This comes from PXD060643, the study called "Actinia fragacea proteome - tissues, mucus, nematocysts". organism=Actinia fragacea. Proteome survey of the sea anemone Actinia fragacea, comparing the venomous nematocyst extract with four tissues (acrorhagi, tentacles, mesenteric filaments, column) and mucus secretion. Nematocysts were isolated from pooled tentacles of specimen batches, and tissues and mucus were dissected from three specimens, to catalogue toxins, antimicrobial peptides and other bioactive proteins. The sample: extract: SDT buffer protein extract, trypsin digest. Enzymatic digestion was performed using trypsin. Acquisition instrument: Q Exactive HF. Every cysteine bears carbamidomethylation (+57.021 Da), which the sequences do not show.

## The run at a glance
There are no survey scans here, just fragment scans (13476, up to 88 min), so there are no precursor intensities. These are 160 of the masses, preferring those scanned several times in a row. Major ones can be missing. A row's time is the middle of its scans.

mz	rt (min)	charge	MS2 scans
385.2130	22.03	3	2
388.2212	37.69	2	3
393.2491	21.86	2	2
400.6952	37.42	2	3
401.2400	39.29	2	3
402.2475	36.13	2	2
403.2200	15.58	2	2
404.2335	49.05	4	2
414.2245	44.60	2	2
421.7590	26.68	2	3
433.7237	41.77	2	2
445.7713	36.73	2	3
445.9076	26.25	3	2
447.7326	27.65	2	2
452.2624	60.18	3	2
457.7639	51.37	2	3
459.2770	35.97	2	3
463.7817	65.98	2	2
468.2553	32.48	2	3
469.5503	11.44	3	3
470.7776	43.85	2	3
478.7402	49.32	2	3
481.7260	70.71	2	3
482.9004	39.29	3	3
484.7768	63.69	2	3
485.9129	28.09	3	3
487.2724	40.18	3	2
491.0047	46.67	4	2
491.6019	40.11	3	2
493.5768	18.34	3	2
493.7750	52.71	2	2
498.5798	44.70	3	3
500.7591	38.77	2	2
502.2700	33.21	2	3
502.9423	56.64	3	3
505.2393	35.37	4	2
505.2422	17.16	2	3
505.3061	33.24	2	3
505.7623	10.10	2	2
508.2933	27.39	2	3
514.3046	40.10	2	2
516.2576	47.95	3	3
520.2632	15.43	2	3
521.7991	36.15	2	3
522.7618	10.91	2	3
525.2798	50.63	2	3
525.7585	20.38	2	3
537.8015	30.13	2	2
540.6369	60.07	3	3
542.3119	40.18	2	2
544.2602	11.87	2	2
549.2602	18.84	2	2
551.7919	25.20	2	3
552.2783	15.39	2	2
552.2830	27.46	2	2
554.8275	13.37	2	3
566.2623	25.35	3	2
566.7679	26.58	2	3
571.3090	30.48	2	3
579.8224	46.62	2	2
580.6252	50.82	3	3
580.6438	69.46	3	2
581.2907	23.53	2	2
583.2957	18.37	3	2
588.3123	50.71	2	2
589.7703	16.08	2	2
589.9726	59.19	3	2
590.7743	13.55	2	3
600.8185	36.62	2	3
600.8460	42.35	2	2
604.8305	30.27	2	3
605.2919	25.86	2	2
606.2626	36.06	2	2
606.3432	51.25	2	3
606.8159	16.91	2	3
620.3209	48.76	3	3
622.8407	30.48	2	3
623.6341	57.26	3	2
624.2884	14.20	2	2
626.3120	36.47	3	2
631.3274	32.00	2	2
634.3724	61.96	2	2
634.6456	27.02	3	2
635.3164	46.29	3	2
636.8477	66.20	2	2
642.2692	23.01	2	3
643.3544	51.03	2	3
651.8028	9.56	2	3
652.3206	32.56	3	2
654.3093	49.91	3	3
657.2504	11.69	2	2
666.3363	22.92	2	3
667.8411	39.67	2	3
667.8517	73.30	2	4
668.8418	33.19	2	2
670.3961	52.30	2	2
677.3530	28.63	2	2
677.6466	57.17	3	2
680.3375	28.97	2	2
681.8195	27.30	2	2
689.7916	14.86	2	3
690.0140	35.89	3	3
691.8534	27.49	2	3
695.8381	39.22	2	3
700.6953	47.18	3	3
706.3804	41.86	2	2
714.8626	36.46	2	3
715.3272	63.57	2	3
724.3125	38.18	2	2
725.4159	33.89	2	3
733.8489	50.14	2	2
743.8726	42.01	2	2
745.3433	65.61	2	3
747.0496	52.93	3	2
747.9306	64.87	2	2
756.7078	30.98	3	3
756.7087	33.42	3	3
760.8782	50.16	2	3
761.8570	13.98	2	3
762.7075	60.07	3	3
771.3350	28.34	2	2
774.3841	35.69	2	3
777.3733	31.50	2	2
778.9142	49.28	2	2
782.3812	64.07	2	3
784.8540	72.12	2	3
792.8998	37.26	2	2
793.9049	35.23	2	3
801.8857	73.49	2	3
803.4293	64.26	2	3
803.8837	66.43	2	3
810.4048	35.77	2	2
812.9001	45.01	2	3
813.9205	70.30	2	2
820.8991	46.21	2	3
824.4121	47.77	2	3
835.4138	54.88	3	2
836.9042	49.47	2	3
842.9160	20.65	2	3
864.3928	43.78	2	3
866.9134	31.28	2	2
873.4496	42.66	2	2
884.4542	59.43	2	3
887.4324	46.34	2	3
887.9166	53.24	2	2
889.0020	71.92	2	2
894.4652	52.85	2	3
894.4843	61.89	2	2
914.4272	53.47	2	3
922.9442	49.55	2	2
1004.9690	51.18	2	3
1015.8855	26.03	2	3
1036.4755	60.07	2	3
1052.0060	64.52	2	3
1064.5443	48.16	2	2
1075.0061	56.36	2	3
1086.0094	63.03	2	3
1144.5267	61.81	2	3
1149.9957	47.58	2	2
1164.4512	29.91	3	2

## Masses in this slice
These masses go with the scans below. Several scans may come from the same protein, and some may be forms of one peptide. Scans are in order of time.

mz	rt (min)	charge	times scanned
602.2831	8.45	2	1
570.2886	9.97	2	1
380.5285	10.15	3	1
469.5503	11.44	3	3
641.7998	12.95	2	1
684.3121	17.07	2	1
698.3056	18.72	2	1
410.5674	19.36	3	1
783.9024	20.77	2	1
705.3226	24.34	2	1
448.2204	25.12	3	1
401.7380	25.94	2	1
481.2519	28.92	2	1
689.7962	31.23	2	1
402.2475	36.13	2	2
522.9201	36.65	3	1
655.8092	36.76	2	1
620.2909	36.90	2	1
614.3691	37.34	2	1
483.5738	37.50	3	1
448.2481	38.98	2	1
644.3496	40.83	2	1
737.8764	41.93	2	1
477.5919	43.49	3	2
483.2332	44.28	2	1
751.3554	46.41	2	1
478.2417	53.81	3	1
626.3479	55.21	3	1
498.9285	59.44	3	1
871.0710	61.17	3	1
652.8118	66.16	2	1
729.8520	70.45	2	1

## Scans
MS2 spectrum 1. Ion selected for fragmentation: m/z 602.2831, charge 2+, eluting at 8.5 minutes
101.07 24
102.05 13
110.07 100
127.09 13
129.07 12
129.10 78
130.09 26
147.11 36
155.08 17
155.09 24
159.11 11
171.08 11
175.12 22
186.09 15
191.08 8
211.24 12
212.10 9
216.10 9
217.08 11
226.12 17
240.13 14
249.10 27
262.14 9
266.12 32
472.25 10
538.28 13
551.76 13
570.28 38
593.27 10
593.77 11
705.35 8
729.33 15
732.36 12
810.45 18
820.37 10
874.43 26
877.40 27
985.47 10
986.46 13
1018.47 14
Putative IDs: {"TPQGDSTGSTPR": "high"}
Protein: Cell division cycle 5-related protein (LOC116286309, A0A6P8H7D8, Actinia tenebrosa)
Ion assignments: 877.40 y9, 101.07 imm(Q), 175.12 y1, 551.76 y11 2+, 593.77 parent-NH3 2+, 820.37 y8, 593.27 parent-H2O 2+, 705.35 y7

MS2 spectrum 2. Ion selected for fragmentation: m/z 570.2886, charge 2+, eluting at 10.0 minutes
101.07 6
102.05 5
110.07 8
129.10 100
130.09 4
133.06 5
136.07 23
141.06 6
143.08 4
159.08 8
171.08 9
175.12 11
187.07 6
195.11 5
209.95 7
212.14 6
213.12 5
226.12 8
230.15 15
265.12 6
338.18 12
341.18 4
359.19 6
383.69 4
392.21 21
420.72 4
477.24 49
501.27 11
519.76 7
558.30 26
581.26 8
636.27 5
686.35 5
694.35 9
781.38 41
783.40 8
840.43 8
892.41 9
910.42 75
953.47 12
Putative IDs: {"TKESINEYR": "very high"}
Protein: Major antigen-like (LOC116302485, A0A6P8ILG1, Actinia tenebrosa)
Ion assignments: 910.42 y7, 781.38 y6, 136.07 imm(Y), 230.15 b2, 338.18 y2, 175.12 y1, 892.41 y7-H2O, 694.35 y5, 581.26 y4, 519.76 y8 2+, 359.19 b3, 212.14 b2-H2O, 102.05 imm(E), 213.12 b2-NH3, 341.18 b3-H2O

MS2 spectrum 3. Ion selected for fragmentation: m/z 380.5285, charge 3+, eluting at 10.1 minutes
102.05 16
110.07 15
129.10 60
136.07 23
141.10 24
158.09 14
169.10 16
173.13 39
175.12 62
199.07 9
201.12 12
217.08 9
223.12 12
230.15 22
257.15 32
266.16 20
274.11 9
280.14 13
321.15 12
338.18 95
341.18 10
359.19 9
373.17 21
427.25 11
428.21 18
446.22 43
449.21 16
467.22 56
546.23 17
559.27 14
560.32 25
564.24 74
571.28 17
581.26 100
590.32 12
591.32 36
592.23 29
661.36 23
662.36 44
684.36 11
The same neutral mass as scan 2, at another charge and at about the same time. Recurring here: that scan's b2, b3, y1, y2 and y4.
Putative IDs: {"TKESINEYR": "very high"}
Protein: Major antigen-like (LOC116302485, A0A6P8ILG1, Actinia tenebrosa)
Ion assignments: 581.26 y4, 338.18 y2, 564.24 y4-NH3, 175.12 y1, 467.22 y3, 446.22 b4, 173.13 int. SI-CO, 136.07 imm(Y), 230.15 b2, 428.21 b4-H2O, 449.21 y3-H2O, 102.05 imm(E), 158.09 y1-NH3, 201.12 int. SI, 321.15 y2-NH3, 341.18 b3-H2O, 199.07 int. ES-H2O, 217.08 int. ES, 359.19 b3

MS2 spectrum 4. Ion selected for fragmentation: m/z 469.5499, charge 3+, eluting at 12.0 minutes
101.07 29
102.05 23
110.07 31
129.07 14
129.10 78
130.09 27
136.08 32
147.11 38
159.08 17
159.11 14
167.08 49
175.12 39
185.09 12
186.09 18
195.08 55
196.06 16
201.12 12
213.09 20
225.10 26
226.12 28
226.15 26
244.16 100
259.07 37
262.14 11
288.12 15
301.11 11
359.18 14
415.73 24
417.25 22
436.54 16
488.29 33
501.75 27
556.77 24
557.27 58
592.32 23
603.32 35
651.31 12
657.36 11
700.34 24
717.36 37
Putative IDs: {"EM[+15.9949]QGDLNDANKR": "very high"}
Protein: Major antigen-like (LOC116302485, A0A6P8ILG1, Actinia tenebrosa)
Ion assignments: 557.27 y10-NH3 2+, 175.12 y1, 259.07 b2-H2O, 717.36 y6, 603.32 y5, 488.29 y4, 101.07 imm(Q), 501.75 y9 2+, 556.77 y10-H2O 2+, 700.34 y6-NH3, 415.73 y7 2+, 102.05 a1, 417.25 y3, 213.09 b2-CH4SO, 359.18 y6 2+, 301.11 int. QGD

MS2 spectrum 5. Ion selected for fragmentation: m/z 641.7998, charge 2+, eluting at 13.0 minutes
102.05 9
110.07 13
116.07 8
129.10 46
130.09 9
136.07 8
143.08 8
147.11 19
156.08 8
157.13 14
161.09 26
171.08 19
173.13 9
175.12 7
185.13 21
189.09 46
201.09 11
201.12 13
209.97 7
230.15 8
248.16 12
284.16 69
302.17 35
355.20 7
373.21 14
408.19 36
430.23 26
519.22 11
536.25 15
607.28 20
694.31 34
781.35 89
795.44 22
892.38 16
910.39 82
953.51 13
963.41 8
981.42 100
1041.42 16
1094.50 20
Putative IDs: {"TSLAESSAQCTK": "very high"}
Protein: Sushi, von Willebrand factor type A, EGF and pentraxin domain-containing protein 1-like (LOC116291843, A0A6P8HQJ2, Actinia tenebrosa)
Ion assignments: 981.42 y9, 781.35 y7, 910.39 y8, 284.16 b3-H2O, 189.09 b2, 129.10 y1-H2O, 408.19 y3, 302.17 b3, 694.31 y6, 161.09 a2, 185.13 int. LA, 1094.50 y10, 607.28 y5, 147.11 y1, 171.08 b2-H2O, 892.38 y8-H2O, 536.25 y4, 157.13 int. LA-CO, 373.21 b4, 201.12 int. SL, 248.16 y2, 519.22 y4-NH3, 201.09 int. AE, 130.09 y1-NH3, 173.13 int. SL-CO, 102.05 imm(E), 963.41 y9-H2O, 230.15 y2-H2O, 355.20 b4-H2O

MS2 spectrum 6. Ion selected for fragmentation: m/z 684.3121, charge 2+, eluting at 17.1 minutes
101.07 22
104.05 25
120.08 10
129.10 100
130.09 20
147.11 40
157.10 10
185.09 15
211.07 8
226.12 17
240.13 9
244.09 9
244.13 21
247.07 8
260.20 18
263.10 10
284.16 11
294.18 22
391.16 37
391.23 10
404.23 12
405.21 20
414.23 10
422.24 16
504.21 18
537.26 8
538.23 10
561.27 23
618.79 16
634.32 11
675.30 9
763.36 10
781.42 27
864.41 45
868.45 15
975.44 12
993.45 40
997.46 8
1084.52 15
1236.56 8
Putative IDs: {"MDKETENEMLK": "very high"}
Protein: Major antigen-like (LOC116302485, A0A6P8ILG1, Actinia tenebrosa)
Ion assignments: 129.10 y1-H2O, 864.41 y7, 147.11 y1, 993.45 y8, 104.05 imm(M), 561.27 y9 2+, 244.13 int. DK, 130.09 y1-NH3, 260.20 y2, 504.21 b4, 618.79 y10 2+, 975.44 y8-H2O, 634.32 y5, 763.36 y6, 391.23 y3, 675.30 parent-H2O 2+, 244.09 int. EN, 247.07 b2, 1236.56 y10

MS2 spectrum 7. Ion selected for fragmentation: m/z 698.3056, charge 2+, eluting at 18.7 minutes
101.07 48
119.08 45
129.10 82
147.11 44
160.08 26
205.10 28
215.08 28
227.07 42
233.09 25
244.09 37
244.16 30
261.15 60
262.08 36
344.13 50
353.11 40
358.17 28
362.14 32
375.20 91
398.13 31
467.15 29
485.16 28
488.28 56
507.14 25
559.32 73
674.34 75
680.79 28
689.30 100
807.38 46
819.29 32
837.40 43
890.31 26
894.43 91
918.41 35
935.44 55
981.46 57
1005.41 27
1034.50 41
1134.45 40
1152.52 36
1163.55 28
Putative IDs: {"QDGNSGYDALNNK": "high"}
Protein: 60 kDa heat shock protein, mitochondrial-like (LOC116296731, A0A6P8HZE9, Actinia tenebrosa)
Ion assignments: 689.30 parent-H2O 2+, 894.43 y8, 375.20 y3, 129.10 y1-H2O, 674.34 y6, 559.32 y5, 261.15 y2, 981.46 y9, 488.28 y4, 101.07 a1, 147.11 y1, 837.40 y7, 227.07 b2-NH3, 244.09 b2, 1152.52 y11, 819.29 b8-H2O, 398.13 b4-NH3, 485.16 b5-NH3, 358.17 y3-NH3, 890.31 b9-H2O

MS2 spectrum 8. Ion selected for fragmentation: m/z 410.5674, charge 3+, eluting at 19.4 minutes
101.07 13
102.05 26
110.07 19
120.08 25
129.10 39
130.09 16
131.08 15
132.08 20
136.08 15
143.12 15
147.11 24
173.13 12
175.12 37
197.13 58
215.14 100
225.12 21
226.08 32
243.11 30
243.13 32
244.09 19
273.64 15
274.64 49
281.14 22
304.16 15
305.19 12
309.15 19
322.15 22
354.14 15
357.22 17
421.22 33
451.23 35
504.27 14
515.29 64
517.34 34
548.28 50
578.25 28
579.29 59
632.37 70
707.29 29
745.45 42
Putative IDs: {"LENQIDTLRK": "very high"}
Protein: Major antigen-like (LOC116302485, A0A6P8ILG1, Actinia tenebrosa)
Ion assignments: 215.14 a2, 632.37 y5, 745.45 y6, 129.10 y1-H2O, 517.34 y4, 243.13 b2, 102.05 imm(E), 147.11 y1, 225.12 b2-H2O, 130.09 y1-NH3, 101.07 imm(Q)

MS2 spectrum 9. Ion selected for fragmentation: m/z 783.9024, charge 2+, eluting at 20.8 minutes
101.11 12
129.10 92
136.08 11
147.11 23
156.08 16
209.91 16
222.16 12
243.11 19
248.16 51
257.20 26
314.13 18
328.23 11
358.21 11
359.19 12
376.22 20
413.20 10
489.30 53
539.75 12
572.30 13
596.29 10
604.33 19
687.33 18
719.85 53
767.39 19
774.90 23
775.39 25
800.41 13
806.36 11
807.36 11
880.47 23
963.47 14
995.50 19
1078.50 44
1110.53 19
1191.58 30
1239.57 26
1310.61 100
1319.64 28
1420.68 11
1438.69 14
Putative IDs: {"KKAEDDLYDLQTK": "very high"}
Protein: Major antigen-like (LOC116302485, A0A6P8ILG1, Actinia tenebrosa)
Ion assignments: 1310.61 y11, 129.10 y1-H2O, 719.85 y12 2+, 489.30 y4, 248.16 y2, 1078.50 b9, 1191.58 b10, 1319.64 b11, 1239.57 y10, 257.20 b2, 775.39 parent-NH3 2+, 774.90 parent-H2O 2+, 880.47 y7, 147.11 y1, 376.22 y3, 767.39 y6, 995.50 y8, 604.33 y5, 1110.53 y9, 687.33 b6, 963.47 b8, 1438.69 y12, 572.30 b5, 800.41 b7, 539.75 b9 2+, 101.11 a1, 359.19 y3-NH3, 358.21 y3-H2O, 136.08 imm(Y), 328.23 b3, 1420.68 b12, 596.29 b10 2+

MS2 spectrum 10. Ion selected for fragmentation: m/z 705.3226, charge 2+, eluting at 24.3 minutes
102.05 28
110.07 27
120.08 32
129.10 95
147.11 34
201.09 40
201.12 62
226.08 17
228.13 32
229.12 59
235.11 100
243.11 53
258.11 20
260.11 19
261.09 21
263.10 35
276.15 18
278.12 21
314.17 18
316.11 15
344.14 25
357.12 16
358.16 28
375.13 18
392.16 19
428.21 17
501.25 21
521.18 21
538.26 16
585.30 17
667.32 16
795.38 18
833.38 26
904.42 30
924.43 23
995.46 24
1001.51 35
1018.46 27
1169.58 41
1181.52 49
Putative IDs: {"VEDAAEQYEVEK": "very high"}
Protein: Cilia- and flagella-associated protein 161-like (LOC116299933, A0A6P8IDR7, Actinia tenebrosa)
Ion assignments: 129.10 y1-H2O, 201.12 a2, 229.12 b2, 1181.52 y10, 147.11 y1, 358.16 int. EVE, 102.05 imm(E), 344.14 b3, 995.46 y8, 924.43 y7, 258.11 int. DAA, 276.15 y2, 795.38 y6, 667.32 y5, 316.11 int. EDA

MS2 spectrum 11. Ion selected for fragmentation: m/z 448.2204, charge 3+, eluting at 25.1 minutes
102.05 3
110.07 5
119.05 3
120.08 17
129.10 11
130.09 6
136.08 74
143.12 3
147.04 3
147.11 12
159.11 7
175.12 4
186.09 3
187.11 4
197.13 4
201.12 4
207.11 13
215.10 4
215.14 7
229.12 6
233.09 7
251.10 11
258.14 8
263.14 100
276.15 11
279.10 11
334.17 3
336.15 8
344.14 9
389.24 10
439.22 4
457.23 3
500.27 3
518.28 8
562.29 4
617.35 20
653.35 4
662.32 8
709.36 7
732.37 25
Putative IDs: unidentified

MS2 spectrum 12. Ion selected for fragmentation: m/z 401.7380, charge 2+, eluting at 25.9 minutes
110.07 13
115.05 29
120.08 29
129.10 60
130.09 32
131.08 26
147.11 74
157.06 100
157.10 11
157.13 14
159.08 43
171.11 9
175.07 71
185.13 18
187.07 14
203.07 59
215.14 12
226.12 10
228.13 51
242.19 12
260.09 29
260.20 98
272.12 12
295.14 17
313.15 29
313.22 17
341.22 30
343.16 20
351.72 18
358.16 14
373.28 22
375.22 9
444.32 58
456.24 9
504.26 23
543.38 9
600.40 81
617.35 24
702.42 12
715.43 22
Putative IDs: {"SDGVAILK": "very high"}
Protein: 60 kDa heat shock protein, mitochondrial-like (LOC116296731, A0A6P8HZE9, Actinia tenebrosa)
Ion assignments: 260.20 y2, 600.40 y6, 147.11 y1, 175.07 a2, 129.10 y1-H2O, 203.07 b2, 444.32 y4, 228.13 int. GVA, 130.09 y1-NH3, 341.22 int. GVAI, 260.09 b3, 715.43 y7, 373.28 y3, 343.16 int. DGVA, 185.13 int. AI, 157.13 int. AI-CO, 242.19 y2-H2O, 272.12 int. DGV, 157.10 int. GV, 171.11 int. VA, 543.38 y5

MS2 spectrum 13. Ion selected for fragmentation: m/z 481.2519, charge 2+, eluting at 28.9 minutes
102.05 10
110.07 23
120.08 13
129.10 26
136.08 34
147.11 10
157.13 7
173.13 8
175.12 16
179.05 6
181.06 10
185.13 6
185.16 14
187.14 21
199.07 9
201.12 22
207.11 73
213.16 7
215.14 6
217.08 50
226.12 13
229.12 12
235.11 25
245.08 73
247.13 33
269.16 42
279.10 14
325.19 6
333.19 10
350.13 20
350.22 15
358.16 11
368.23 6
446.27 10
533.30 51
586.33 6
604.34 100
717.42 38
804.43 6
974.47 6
Putative IDs: {"DEIASLSAR": "very high"}
Protein: Major antigen-like (LOC116302485, A0A6P8ILG1, Actinia tenebrosa)
Ion assignments: 604.34 y6, 245.08 b2, 533.30 y5, 217.08 a2, 717.42 y7, 201.12 int. SL, 175.12 y1, 358.16 b3, 446.27 y4, 333.19 y3, 102.05 imm(E), 173.13 int. SL-CO, 157.13 int. IA-CO, 185.13 int. IA, 586.33 y6-H2O

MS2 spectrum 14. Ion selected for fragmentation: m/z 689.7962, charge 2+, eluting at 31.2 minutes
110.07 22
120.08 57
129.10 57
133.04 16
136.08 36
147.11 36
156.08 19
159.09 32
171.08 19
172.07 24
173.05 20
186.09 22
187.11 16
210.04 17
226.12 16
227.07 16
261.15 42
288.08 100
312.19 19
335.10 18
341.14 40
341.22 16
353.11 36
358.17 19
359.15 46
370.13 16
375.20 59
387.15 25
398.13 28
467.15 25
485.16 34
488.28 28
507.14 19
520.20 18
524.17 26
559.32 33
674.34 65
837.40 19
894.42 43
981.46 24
Compared with scan 7, this peptide measures about 17.02 Da lighter. The peaks in common include that scan's y2, y3, y4, y5, y6, y7, y8 and y9.
Putative IDs: {"[-17.0265]-QDGNSGYDALNNK": "very high"}
Protein: 60 kDa heat shock protein, mitochondrial-like (LOC116296731, A0A6P8HZE9, Actinia tenebrosa)
Ion assignments: 674.34 y6, 375.20 y3, 129.10 y1-H2O, 894.42 y8, 261.15 y2, 147.11 y1, 136.08 imm(Y), 485.16 b5, 559.32 y5, 398.13 b4, 488.28 y4, 524.17 b6-H2O, 467.15 b5-H2O, 172.07 int. GN, 981.46 y9, 173.05 int. DG, 358.17 y3-NH3, 837.40 y7, 370.13 a4, 227.07 b2

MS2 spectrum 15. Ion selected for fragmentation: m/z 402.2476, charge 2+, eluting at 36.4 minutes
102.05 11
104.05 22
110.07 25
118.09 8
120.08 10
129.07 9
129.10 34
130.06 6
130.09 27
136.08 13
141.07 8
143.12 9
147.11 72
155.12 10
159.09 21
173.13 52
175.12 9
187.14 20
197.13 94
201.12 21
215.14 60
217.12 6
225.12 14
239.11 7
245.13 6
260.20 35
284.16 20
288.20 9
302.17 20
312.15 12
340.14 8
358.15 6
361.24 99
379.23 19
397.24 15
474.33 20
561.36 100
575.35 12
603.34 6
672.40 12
Putative IDs: {"ELSITLK": "high"}
Protein: Major antigen-like (LOC116302485, A0A6P8ILG1, Actinia tenebrosa)
Ion assignments: 561.36 y5, 361.24 y3, 147.11 y1, 215.14 a2, 173.13 int. LS-CO, 260.20 y2, 129.10 y1-H2O, 130.09 y1-NH3, 201.12 int. LS, 302.17 a3, 474.33 y4, 225.12 b2-H2O, 312.15 b3-H2O, 102.05 a1

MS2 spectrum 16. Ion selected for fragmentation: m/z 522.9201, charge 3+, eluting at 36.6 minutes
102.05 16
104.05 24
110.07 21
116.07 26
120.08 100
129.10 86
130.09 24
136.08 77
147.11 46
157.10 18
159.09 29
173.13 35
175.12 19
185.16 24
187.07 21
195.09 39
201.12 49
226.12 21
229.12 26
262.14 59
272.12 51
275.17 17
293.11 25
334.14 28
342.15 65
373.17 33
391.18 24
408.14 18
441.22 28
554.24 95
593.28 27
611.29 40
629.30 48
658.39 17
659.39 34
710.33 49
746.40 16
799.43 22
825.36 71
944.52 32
Putative IDs: {"GHFVTSIDGVYEDK": "very high"}
Protein: Uncharacterized protein LOC116294071 isoform X2 (LOC116294071, A0A6P8HQS9, Actinia tenebrosa)
Ion assignments: 120.08 imm(F), 554.24 y4, 129.10 y1-H2O, 136.08 imm(Y), 825.36 y7, 342.15 b3, 262.14 y2, 272.12 int. DGV, 201.12 int. VT, 710.33 y6, 629.30 b6, 147.11 y1, 611.29 b6-H2O, 195.09 b2, 173.13 int. VT-CO, 373.17 y3-H2O, 441.22 b4, 229.12 int. ID, 293.11 int. YE, 391.18 y3, 130.09 y1-NH3, 110.07 imm(H), 157.10 int. GV, 408.14 int. YED, 102.05 imm(E)

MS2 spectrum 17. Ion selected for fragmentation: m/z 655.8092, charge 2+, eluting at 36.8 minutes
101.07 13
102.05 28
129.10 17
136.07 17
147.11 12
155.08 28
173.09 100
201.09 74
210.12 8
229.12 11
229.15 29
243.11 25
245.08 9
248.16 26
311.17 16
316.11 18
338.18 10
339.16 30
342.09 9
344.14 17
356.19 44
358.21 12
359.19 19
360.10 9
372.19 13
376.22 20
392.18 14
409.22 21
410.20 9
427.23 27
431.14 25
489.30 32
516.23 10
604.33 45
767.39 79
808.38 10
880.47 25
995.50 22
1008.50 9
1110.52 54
Compared with scan 9, the neutral mass is about 256.19 Da lighter. Shared peaks include scan 9's y2, y3, y4, y5, y6, y7, y8 and y9. Shifted by that mass: that scan's b5 to 316.11 (b3 here), b6 to 431.14 (b4 here).
Putative IDs: {"AEDDLYDLQTK": "very high"}
Protein: Major antigen-like (LOC116302485, A0A6P8ILG1, Actinia tenebrosa)
Ion assignments: 173.09 a2, 767.39 y6, 201.09 b2, 1110.52 y9, 604.33 y5, 489.30 y4, 102.05 imm(E), 248.16 y2, 431.14 b4, 880.47 y7, 995.50 y8, 376.22 y3, 359.19 y3-NH3, 316.11 b3, 136.07 imm(Y), 129.10 y1-H2O, 344.14 int. DDL, 392.18 int. DLY, 101.07 imm(Q), 147.11 y1, 358.21 y3-H2O, 229.12 int. DL, 342.09 int. EDD-H2O, 245.08 int. ED, 360.10 int. EDD

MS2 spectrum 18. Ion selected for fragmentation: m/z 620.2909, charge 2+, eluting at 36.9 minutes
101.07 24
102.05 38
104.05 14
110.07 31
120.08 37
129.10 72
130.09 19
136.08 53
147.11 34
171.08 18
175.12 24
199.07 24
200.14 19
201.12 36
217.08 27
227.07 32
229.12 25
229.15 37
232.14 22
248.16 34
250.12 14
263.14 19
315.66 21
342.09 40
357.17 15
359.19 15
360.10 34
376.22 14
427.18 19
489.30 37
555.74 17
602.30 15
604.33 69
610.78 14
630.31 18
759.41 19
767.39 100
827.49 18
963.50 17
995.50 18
Compared with scan 17, this peptide measures about 71.04 Da lighter. The peaks in common include that scan's y1, y2, y3, y4, y5, y6 and y8. Shifted by that mass: scan 17's b4 to 360.10 (b3 here).
Putative IDs: {"EDDLYDLQTK": "very high"}
Protein: Major antigen-like (LOC116302485, A0A6P8ILG1, Actinia tenebrosa)
Ion assignments: 767.39 y6, 129.10 y1-H2O, 604.33 y5, 136.08 imm(Y), 342.09 b3-H2O, 102.05 a1, 489.30 y4, 201.12 int. DL-CO, 147.11 y1, 248.16 y2, 360.10 b3, 227.07 b2-H2O, 217.08 a2, 229.12 int. DL, 101.07 imm(Q), 130.09 y1-NH3, 995.50 y8, 359.19 y3-NH3, 357.17 int. DLQ, 376.22 y3

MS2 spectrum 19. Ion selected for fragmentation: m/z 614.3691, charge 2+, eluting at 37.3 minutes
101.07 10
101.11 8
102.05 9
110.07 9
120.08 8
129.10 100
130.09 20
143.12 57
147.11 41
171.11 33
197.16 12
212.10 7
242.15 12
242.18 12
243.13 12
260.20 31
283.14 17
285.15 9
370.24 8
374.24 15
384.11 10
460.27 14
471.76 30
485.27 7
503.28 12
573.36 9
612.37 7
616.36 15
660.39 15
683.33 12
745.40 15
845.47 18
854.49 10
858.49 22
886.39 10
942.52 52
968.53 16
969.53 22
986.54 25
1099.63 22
Putative IDs: {"KLQLEIENLK": "very high"}
Protein: Major antigen-like (LOC116302485, A0A6P8ILG1, Actinia tenebrosa)
Ion assignments: 129.10 y1-H2O, 147.11 y1, 260.20 y2, 986.54 y8, 1099.63 y9, 969.53 y8-NH3, 858.49 y7, 130.09 y1-NH3, 968.53 b8, 374.24 y3, 616.36 y5, 745.40 y6, 242.18 b2, 503.28 y4, 101.07 imm(Q), 854.49 b7, 102.05 imm(E), 101.11 a1, 370.24 b3, 612.37 b5, 485.27 y4-H2O

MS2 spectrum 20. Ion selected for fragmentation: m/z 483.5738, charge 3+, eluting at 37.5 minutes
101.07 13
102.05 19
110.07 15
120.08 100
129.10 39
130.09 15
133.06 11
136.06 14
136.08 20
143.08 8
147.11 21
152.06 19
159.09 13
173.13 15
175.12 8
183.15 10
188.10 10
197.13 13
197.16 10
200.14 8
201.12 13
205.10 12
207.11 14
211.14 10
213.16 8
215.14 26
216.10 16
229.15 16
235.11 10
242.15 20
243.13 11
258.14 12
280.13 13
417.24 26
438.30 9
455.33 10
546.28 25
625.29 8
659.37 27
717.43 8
Putative IDs: {"NTNLEAM[+15.9949]LEAAQK": "high"}
Protein: Major antigen-like (LOC116302485, A0A6P8ILG1, Actinia tenebrosa)
Ion assignments: 129.10 y1-H2O, 659.37 y6, 417.24 y4, 546.28 y5, 147.11 y1, 102.05 imm(E), 216.10 b2, 130.09 y1-NH3, 101.07 imm(Q), 258.14 y2-NH3, 188.10 a2, 625.29 b6-H2O

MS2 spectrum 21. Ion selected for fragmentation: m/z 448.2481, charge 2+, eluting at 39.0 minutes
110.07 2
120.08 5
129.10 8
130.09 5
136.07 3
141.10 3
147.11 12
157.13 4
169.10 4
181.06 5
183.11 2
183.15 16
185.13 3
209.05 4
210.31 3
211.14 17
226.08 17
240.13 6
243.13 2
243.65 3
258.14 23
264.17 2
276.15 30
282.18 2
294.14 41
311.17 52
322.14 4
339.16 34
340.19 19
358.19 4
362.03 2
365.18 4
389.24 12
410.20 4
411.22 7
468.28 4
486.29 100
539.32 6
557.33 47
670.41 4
Putative IDs: {"[-17.0265]-QNIAPLEK": "very high"}
Protein: Major antigen-like (LOC116302485, A0A6P8ILG1, Actinia tenebrosa)
Ion assignments: 486.29 y4, 311.17 a3, 557.33 y5, 339.16 b3, 276.15 y2, 258.14 y2-H2O, 340.19 int. PLE, 226.08 b2, 211.14 int. PL, 183.15 int. PL-CO, 389.24 y3, 147.11 y1, 129.10 y1-H2O, 411.22 int. APLE, 539.32 y5-H2O, 130.09 y1-NH3, 169.10 int. AP, 157.13 int. IA-CO, 468.28 y4-H2O, 410.20 b4, 670.41 y6, 209.05 b2-NH3, 322.14 b3-NH3, 185.13 int. IA, 141.10 int. AP-CO, 243.65 y4 2+, 282.18 int. IAP, 243.13 int. LE

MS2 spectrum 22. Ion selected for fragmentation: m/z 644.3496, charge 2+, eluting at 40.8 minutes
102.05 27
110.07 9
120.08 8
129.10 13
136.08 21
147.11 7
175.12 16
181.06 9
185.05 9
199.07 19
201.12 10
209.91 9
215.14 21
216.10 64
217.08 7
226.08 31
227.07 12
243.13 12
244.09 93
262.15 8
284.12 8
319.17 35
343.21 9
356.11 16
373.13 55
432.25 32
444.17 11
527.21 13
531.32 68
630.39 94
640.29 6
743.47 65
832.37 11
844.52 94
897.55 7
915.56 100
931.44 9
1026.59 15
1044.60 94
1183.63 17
Putative IDs: {"GGEETALVRLDK": "moderate"}
Ion assignments: 915.56 y8, 630.39 y5, 1044.60 y9, 244.09 b3, 531.32 y4, 743.47 y6, 216.10 a3, 373.13 b4, 226.08 b3-H2O, 102.05 imm(E), 1026.59 y9-H2O, 129.10 y1-H2O, 527.21 b6-H2O, 147.11 y1, 897.55 y8-H2O, 640.29 b7-H2O

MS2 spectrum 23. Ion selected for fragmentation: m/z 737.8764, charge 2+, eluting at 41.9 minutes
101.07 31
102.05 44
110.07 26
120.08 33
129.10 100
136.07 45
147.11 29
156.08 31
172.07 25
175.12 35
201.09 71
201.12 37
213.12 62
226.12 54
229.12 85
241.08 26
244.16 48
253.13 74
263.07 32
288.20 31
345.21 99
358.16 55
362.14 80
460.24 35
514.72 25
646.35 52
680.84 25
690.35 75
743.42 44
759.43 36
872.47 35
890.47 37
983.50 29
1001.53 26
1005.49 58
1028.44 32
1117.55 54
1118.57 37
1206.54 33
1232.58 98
Putative IDs: {"VDM[+15.9949]IQEGIIDPTK": "very high"}
Protein: 60 kDa heat shock protein, mitochondrial-like (LOC116296731, A0A6P8HZE9, Actinia tenebrosa)
Ion assignments: 129.10 y1-H2O, 345.21 y3, 362.14 b3, 743.42 y7, 102.05 imm(E), 460.24 y4, 872.47 y8, 101.07 imm(Q), 147.11 y1, 983.50 y9-NH3

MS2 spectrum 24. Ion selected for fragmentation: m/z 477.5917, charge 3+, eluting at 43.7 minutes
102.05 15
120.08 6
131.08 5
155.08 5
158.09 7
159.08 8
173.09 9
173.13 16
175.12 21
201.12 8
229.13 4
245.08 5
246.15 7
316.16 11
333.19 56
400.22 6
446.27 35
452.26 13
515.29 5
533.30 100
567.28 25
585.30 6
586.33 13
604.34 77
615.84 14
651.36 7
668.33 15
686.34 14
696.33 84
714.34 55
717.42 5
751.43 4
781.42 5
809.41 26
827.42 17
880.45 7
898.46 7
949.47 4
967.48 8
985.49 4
Against scan 13, the neutral mass is about 469.26 Da heavier. Recurring here: scan 13's y1, y3, y4, y5, y6 and y7. Moved by the same mass: that scan's b2 to 714.34 (b6 here), b3 to 827.42 (b7 here).
Putative IDs: {"EALRDEIASLSAR": "very high"}
Protein: Major antigen-like (LOC116302485, A0A6P8ILG1, Actinia tenebrosa)
Ion assignments: 533.30 y5, 696.33 b6-H2O, 604.34 y6, 333.19 y3, 714.34 b6, 446.27 y4, 809.41 b7-H2O, 567.28 b5-H2O, 175.12 y1, 827.42 b7, 173.13 int. SL-CO, 102.05 a1, 615.84 y11 2+, 686.34 a6, 586.33 y6-H2O, 452.26 b4-H2O, 316.16 y3-NH3, 173.09 a2, 201.12 int. SL, 159.08 int. AS, 967.48 b9-H2O, 158.09 y1-NH3, 880.45 b8-H2O, 898.46 b8, 246.15 y2, 651.36 y12 2+, 585.30 b5, 515.29 y5-H2O, 717.42 y7, 131.08 int. AS-CO, 245.08 int. DE, 229.13 y2-NH3, 985.49 b9

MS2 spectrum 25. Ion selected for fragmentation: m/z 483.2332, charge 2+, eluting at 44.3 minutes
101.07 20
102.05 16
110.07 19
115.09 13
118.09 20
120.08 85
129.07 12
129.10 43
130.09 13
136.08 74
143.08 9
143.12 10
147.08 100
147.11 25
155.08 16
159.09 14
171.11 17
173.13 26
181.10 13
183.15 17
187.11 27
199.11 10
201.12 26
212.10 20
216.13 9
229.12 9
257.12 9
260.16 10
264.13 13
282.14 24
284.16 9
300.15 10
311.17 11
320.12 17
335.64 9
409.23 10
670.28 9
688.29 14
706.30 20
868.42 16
Putative IDs: not identified

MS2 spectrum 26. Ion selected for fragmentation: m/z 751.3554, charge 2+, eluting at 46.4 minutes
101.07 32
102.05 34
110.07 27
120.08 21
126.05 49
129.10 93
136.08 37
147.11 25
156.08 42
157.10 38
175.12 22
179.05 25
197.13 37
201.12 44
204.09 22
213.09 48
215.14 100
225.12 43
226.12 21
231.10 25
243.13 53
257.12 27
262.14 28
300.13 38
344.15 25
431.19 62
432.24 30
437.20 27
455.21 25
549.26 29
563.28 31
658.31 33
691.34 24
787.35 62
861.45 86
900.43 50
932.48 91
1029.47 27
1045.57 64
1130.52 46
Putative IDs: {"ELETEIENISSTH": "very high"}
Protein: Major antigen-like (LOC116302485, A0A6P8ILG1, Actinia tenebrosa)
Ion assignments: 215.14 a2, 431.19 y4, 787.35 y7, 243.13 b2, 900.43 y8, 1130.52 y10, 225.12 b2-H2O, 156.08 y1, 102.05 a1, 658.31 y6, 1029.47 y9, 257.12 y2, 110.07 imm(H), 344.15 y3, 455.21 b4-H2O

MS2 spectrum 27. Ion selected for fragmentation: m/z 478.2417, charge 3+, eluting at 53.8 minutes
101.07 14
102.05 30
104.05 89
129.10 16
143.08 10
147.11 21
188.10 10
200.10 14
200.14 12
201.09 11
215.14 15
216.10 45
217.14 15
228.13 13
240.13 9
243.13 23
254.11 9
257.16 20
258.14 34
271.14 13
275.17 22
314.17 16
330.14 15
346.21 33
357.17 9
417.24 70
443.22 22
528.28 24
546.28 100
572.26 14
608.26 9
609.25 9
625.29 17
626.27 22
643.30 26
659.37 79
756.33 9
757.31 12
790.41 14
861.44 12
Relative to scan 20, the neutral mass is about 16.00 Da lighter. Recurring here: scan 20's b2, y1, y4, y5 and y6.
Putative IDs: {"NTNLEAMLEAAQK": "very high"}
Protein: Major antigen-like (LOC116302485, A0A6P8ILG1, Actinia tenebrosa)
Ion assignments: 546.28 y5, 104.05 imm(M), 659.37 y6, 417.24 y4, 216.10 b2, 258.14 y2-NH3, 346.21 y3, 102.05 imm(E), 643.30 b6, 528.28 y5-H2O, 243.13 int. LE, 626.27 b6-NH3, 275.17 y2, 443.22 b4, 147.11 y1, 257.16 y2-H2O, 625.29 b6-H2O, 129.10 y1-H2O, 314.17 int. LEA, 215.14 int. LE-CO, 330.14 b3, 200.10 int. AQ, 572.26 b5, 790.41 y7, 101.07 imm(Q), 271.14 int. AAQ, 228.13 int. NL, 757.31 b7-NH3, 861.44 y8, 200.14 int. NL-CO, 201.09 int. EA, 143.08 int. AA, 188.10 a2, 756.33 b7-H2O, 357.17 int. NLE

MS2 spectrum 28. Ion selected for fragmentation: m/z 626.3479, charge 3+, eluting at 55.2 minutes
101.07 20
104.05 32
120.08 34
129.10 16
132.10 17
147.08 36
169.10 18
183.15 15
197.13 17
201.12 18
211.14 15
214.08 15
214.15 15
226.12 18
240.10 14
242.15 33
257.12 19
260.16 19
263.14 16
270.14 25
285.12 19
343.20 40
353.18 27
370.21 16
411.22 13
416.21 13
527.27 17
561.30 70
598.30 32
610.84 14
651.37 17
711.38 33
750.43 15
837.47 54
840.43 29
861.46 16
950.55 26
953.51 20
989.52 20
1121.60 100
Putative IDs: {"SSIQQIVPALELANTHR": "very high"}
Protein: 60 kDa heat shock protein, mitochondrial-like (LOC116296731, A0A6P8HZE9, Actinia tenebrosa)
Ion assignments: 1121.60 y10, 561.30 y10 2+, 147.08 a2, 242.15 int. IQ, 711.38 y6, 598.30 y5, 840.43 y7, 270.14 b3-H2O, 101.07 imm(Q), 953.51 y8, 257.12 int. QQ, 260.16 a3, 169.10 int. PA, 201.12 int. SI, 197.13 int. VP, 527.27 y4, 370.21 int. IQQ, 214.15 int. IQ-CO, 610.84 y11 2+, 411.22 int. PALE, 416.21 b4

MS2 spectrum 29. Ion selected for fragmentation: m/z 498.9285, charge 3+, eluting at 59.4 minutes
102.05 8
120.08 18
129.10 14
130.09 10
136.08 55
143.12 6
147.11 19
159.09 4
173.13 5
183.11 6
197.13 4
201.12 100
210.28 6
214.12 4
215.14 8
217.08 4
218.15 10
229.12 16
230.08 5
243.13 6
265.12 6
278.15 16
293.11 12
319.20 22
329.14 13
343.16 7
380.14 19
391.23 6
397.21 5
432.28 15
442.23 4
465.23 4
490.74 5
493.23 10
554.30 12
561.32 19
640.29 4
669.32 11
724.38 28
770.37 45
Putative IDs: {"VNDLESLYEITAK": "very high"}
Protein: Major antigen-like (LOC116302485, A0A6P8ILG1, Actinia tenebrosa)
Ion assignments: 201.12 y2-NH3, 136.08 imm(Y), 724.38 y6, 319.20 y3, 561.32 y5, 147.11 y1, 229.12 int. DL, 432.28 y4, 129.10 y1-H2O, 329.14 b3, 293.11 int. YE, 493.23 int. ESLY, 130.09 y1-NH3, 218.15 y2, 102.05 imm(E), 215.14 int. IT, 343.16 int. NDL, 265.12 int. YE-CO, 243.13 int. LE, 230.08 int. ND, 640.29 b6-H2O, 197.13 int. IT-H2O, 214.12 b2, 217.08 int. ES, 442.23 b4

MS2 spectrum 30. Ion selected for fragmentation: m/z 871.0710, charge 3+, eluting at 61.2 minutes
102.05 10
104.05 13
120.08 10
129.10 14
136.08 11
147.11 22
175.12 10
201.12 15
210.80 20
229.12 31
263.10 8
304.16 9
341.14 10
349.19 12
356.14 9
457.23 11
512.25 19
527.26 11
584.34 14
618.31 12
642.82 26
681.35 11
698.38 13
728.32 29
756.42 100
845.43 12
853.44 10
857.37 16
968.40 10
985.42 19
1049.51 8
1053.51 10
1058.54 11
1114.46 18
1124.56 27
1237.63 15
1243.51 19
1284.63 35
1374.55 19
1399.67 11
Putative IDs: {"DKLNINPEEALMEEQESEYAMK": "very high"}
Protein: Cell division cycle 5-related protein (LOC116286309, A0A6P8H7D8, Actinia tenebrosa)
Ion assignments: 728.32 y6, 1124.56 b10, 147.11 y1, 1243.51 y10, 1374.55 y11, 985.42 y8, 512.25 y4, 1114.46 y9, 857.37 y7, 1237.63 b11, 129.10 y1-H2O, 584.34 b5, 698.38 b6, 104.05 imm(M), 349.19 y3, 136.08 imm(Y), 527.26 b9 2+, 681.35 b6-NH3, 968.40 y8-NH3, 1053.51 b9, 341.14 int. NPE, 102.05 imm(E), 356.14 int. PEE

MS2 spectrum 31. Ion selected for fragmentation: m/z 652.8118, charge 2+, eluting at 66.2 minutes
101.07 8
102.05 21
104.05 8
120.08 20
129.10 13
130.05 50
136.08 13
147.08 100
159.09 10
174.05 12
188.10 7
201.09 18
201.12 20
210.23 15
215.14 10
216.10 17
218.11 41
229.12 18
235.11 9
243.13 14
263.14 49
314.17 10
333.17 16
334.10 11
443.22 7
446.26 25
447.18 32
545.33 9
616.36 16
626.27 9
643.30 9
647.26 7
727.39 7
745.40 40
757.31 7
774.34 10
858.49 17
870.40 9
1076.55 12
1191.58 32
Compared with scan 27, the neutral mass is about 128.09 Da lighter. Recurring here: that scan's b2, b4 and b6. Shifted by that mass: scan 27's y2 to 147.08 (y1 here), y3 to 218.11 (y2 here).
Putative IDs: {"NTNLEAMLEAAQ": "very high"}
Protein: Major antigen-like (LOC116302485, A0A6P8ILG1, Actinia tenebrosa)
Ion assignments: 147.08 y1, 130.05 y1-NH3, 218.11 y2, 102.05 imm(E), 201.09 y2-NH3, 216.10 b2, 774.34 b7, 314.17 int. LEA, 870.40 b8-NH3, 626.27 b6-NH3, 643.30 b6, 104.05 imm(M), 101.07 imm(Q), 188.10 a2, 757.31 b7-NH3, 443.22 b4

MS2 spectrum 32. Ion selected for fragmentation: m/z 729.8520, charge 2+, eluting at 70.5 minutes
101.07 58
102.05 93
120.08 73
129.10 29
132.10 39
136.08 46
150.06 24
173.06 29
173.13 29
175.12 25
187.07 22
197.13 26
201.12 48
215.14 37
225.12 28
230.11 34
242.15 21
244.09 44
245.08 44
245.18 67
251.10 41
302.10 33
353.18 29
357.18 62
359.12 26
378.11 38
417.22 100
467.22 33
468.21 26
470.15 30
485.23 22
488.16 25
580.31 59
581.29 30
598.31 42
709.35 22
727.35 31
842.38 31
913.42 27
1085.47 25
Putative IDs: {"ELQNLEDAGDELL": "very high"}
Protein: Prefoldin subunit 4 (LOC116289856, A0A6P8HBZ4, Actinia tenebrosa)
Ion assignments: 102.05 a1, 245.18 y2, 357.18 int. NLE, 580.31 b5-H2O, 101.07 imm(Q), 245.08 int. ED, 244.09 int. DAG, 598.31 b5, 132.10 y1, 215.14 a2, 467.22 b4-H2O, 302.10 int. GDE, 842.38 b7, 727.35 b6, 581.29 b5-NH3, 173.06 int. GD, 353.18 b3-H2O, 225.12 b2-H2O, 913.42 b8, 468.21 b4-NH3, 359.12 int. DAGD, 1085.47 b10, 485.23 b4, 187.07 int. DA, 709.35 b6-H2O, 242.15 int. LQ

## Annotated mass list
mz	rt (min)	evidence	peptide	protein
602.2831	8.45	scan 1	TPQGDSTGSTPR	Cell division cycle 5-related protein (A0A6P8H7D8)
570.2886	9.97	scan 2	TKESINEYR	Major antigen-like (A0A6P8ILG1)
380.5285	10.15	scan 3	TKESINEYR	Major antigen-like (A0A6P8ILG1)
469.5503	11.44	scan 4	EM[+15.9949]QGDLNDANKR	Major antigen-like (A0A6P8ILG1)
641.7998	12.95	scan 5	TSLAESSAQCTK	Sushi, von Willebrand factor type A, EGF and pentraxin domain-containing protein 1-like (A0A6P8HQJ2)
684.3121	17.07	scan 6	MDKETENEMLK	Major antigen-like (A0A6P8ILG1)
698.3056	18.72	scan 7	QDGNSGYDALNNK	60 kDa heat shock protein, mitochondrial-like (A0A6P8HZE9)
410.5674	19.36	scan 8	LENQIDTLRK	Major antigen-like (A0A6P8ILG1)
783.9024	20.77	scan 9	KKAEDDLYDLQTK	Major antigen-like (A0A6P8ILG1)
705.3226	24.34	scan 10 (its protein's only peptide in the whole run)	VEDAAEQYEVEK	Cilia- and flagella-associated protein 161-like (A0A6P8IDR7) (rests on one peptide)
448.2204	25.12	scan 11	unlabelled	-
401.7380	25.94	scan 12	SDGVAILK	60 kDa heat shock protein, mitochondrial-like (A0A6P8HZE9)
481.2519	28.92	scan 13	DEIASLSAR	Major antigen-like (A0A6P8ILG1)
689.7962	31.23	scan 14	[-17.0265]-QDGNSGYDALNNK	60 kDa heat shock protein, mitochondrial-like (A0A6P8HZE9)
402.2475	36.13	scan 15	ELSITLK	Major antigen-like (A0A6P8ILG1)
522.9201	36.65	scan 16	GHFVTSIDGVYEDK	Uncharacterized protein LOC116294071 isoform X2 (A0A6P8HQS9)
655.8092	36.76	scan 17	AEDDLYDLQTK	Major antigen-like (A0A6P8ILG1)
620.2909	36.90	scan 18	EDDLYDLQTK	Major antigen-like (A0A6P8ILG1)
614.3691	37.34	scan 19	KLQLEIENLK	Major antigen-like (A0A6P8ILG1)
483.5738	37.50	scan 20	NTNLEAM[+15.9949]LEAAQK	Major antigen-like (A0A6P8ILG1)
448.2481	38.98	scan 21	[-17.0265]-QNIAPLEK	Major antigen-like (A0A6P8ILG1)
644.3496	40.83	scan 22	GGEETALVRLDK (uncertain)	-
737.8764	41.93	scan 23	VDM[+15.9949]IQEGIIDPTK	60 kDa heat shock protein, mitochondrial-like (A0A6P8HZE9)
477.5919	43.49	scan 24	EALRDEIASLSAR	Major antigen-like (A0A6P8ILG1)
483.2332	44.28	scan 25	unlabelled	-
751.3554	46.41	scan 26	ELETEIENISSTH	Major antigen-like (A0A6P8ILG1)
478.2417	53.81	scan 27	NTNLEAMLEAAQK	Major antigen-like (A0A6P8ILG1)
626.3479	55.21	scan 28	SSIQQIVPALELANTHR	60 kDa heat shock protein, mitochondrial-like (A0A6P8HZE9)
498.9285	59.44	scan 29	VNDLESLYEITAK	Major antigen-like (A0A6P8ILG1)
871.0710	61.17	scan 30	DKLNINPEEALMEEQESEYAMK	Cell division cycle 5-related protein (A0A6P8H7D8)
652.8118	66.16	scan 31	NTNLEAMLEAAQ	Major antigen-like (A0A6P8ILG1)
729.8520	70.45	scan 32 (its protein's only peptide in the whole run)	ELQNLEDAGDELL	Prefoldin subunit 4 (A0A6P8HBZ4) (rests on one peptide)

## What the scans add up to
- Scans 1 and 30: 2 peptides of Cell division cycle 5-related protein (LOC116286309, A0A6P8H7D8, Actinia tenebrosa). These scans cover residues 414-425 and 445-466 of its 807 residues.
- Scans 2, 3, 4, 6, 8, 9, 13, 15, 17, 18, 19, 20, 21, 24, 26, 27, 29 and 31: 16 peptides of Major antigen-like (LOC116302485, A0A6P8ILG1, Actinia tenebrosa). These scans cover residues 89-98, 130-140, 212-224, 281-289, 382-388, 420-432, 460-472, 479-486, 516-528, 616-627, 937-949 and 953-962 of its 2835 residues.
- Scans 7, 12, 14, 23 and 28: 4 peptides of 60 kDa heat shock protein, mitochondrial-like (LOC116296731, A0A6P8HZE9, Actinia tenebrosa). These scans cover residues 261-277, 407-414, 506-518 and 520-532 of its 585 residues.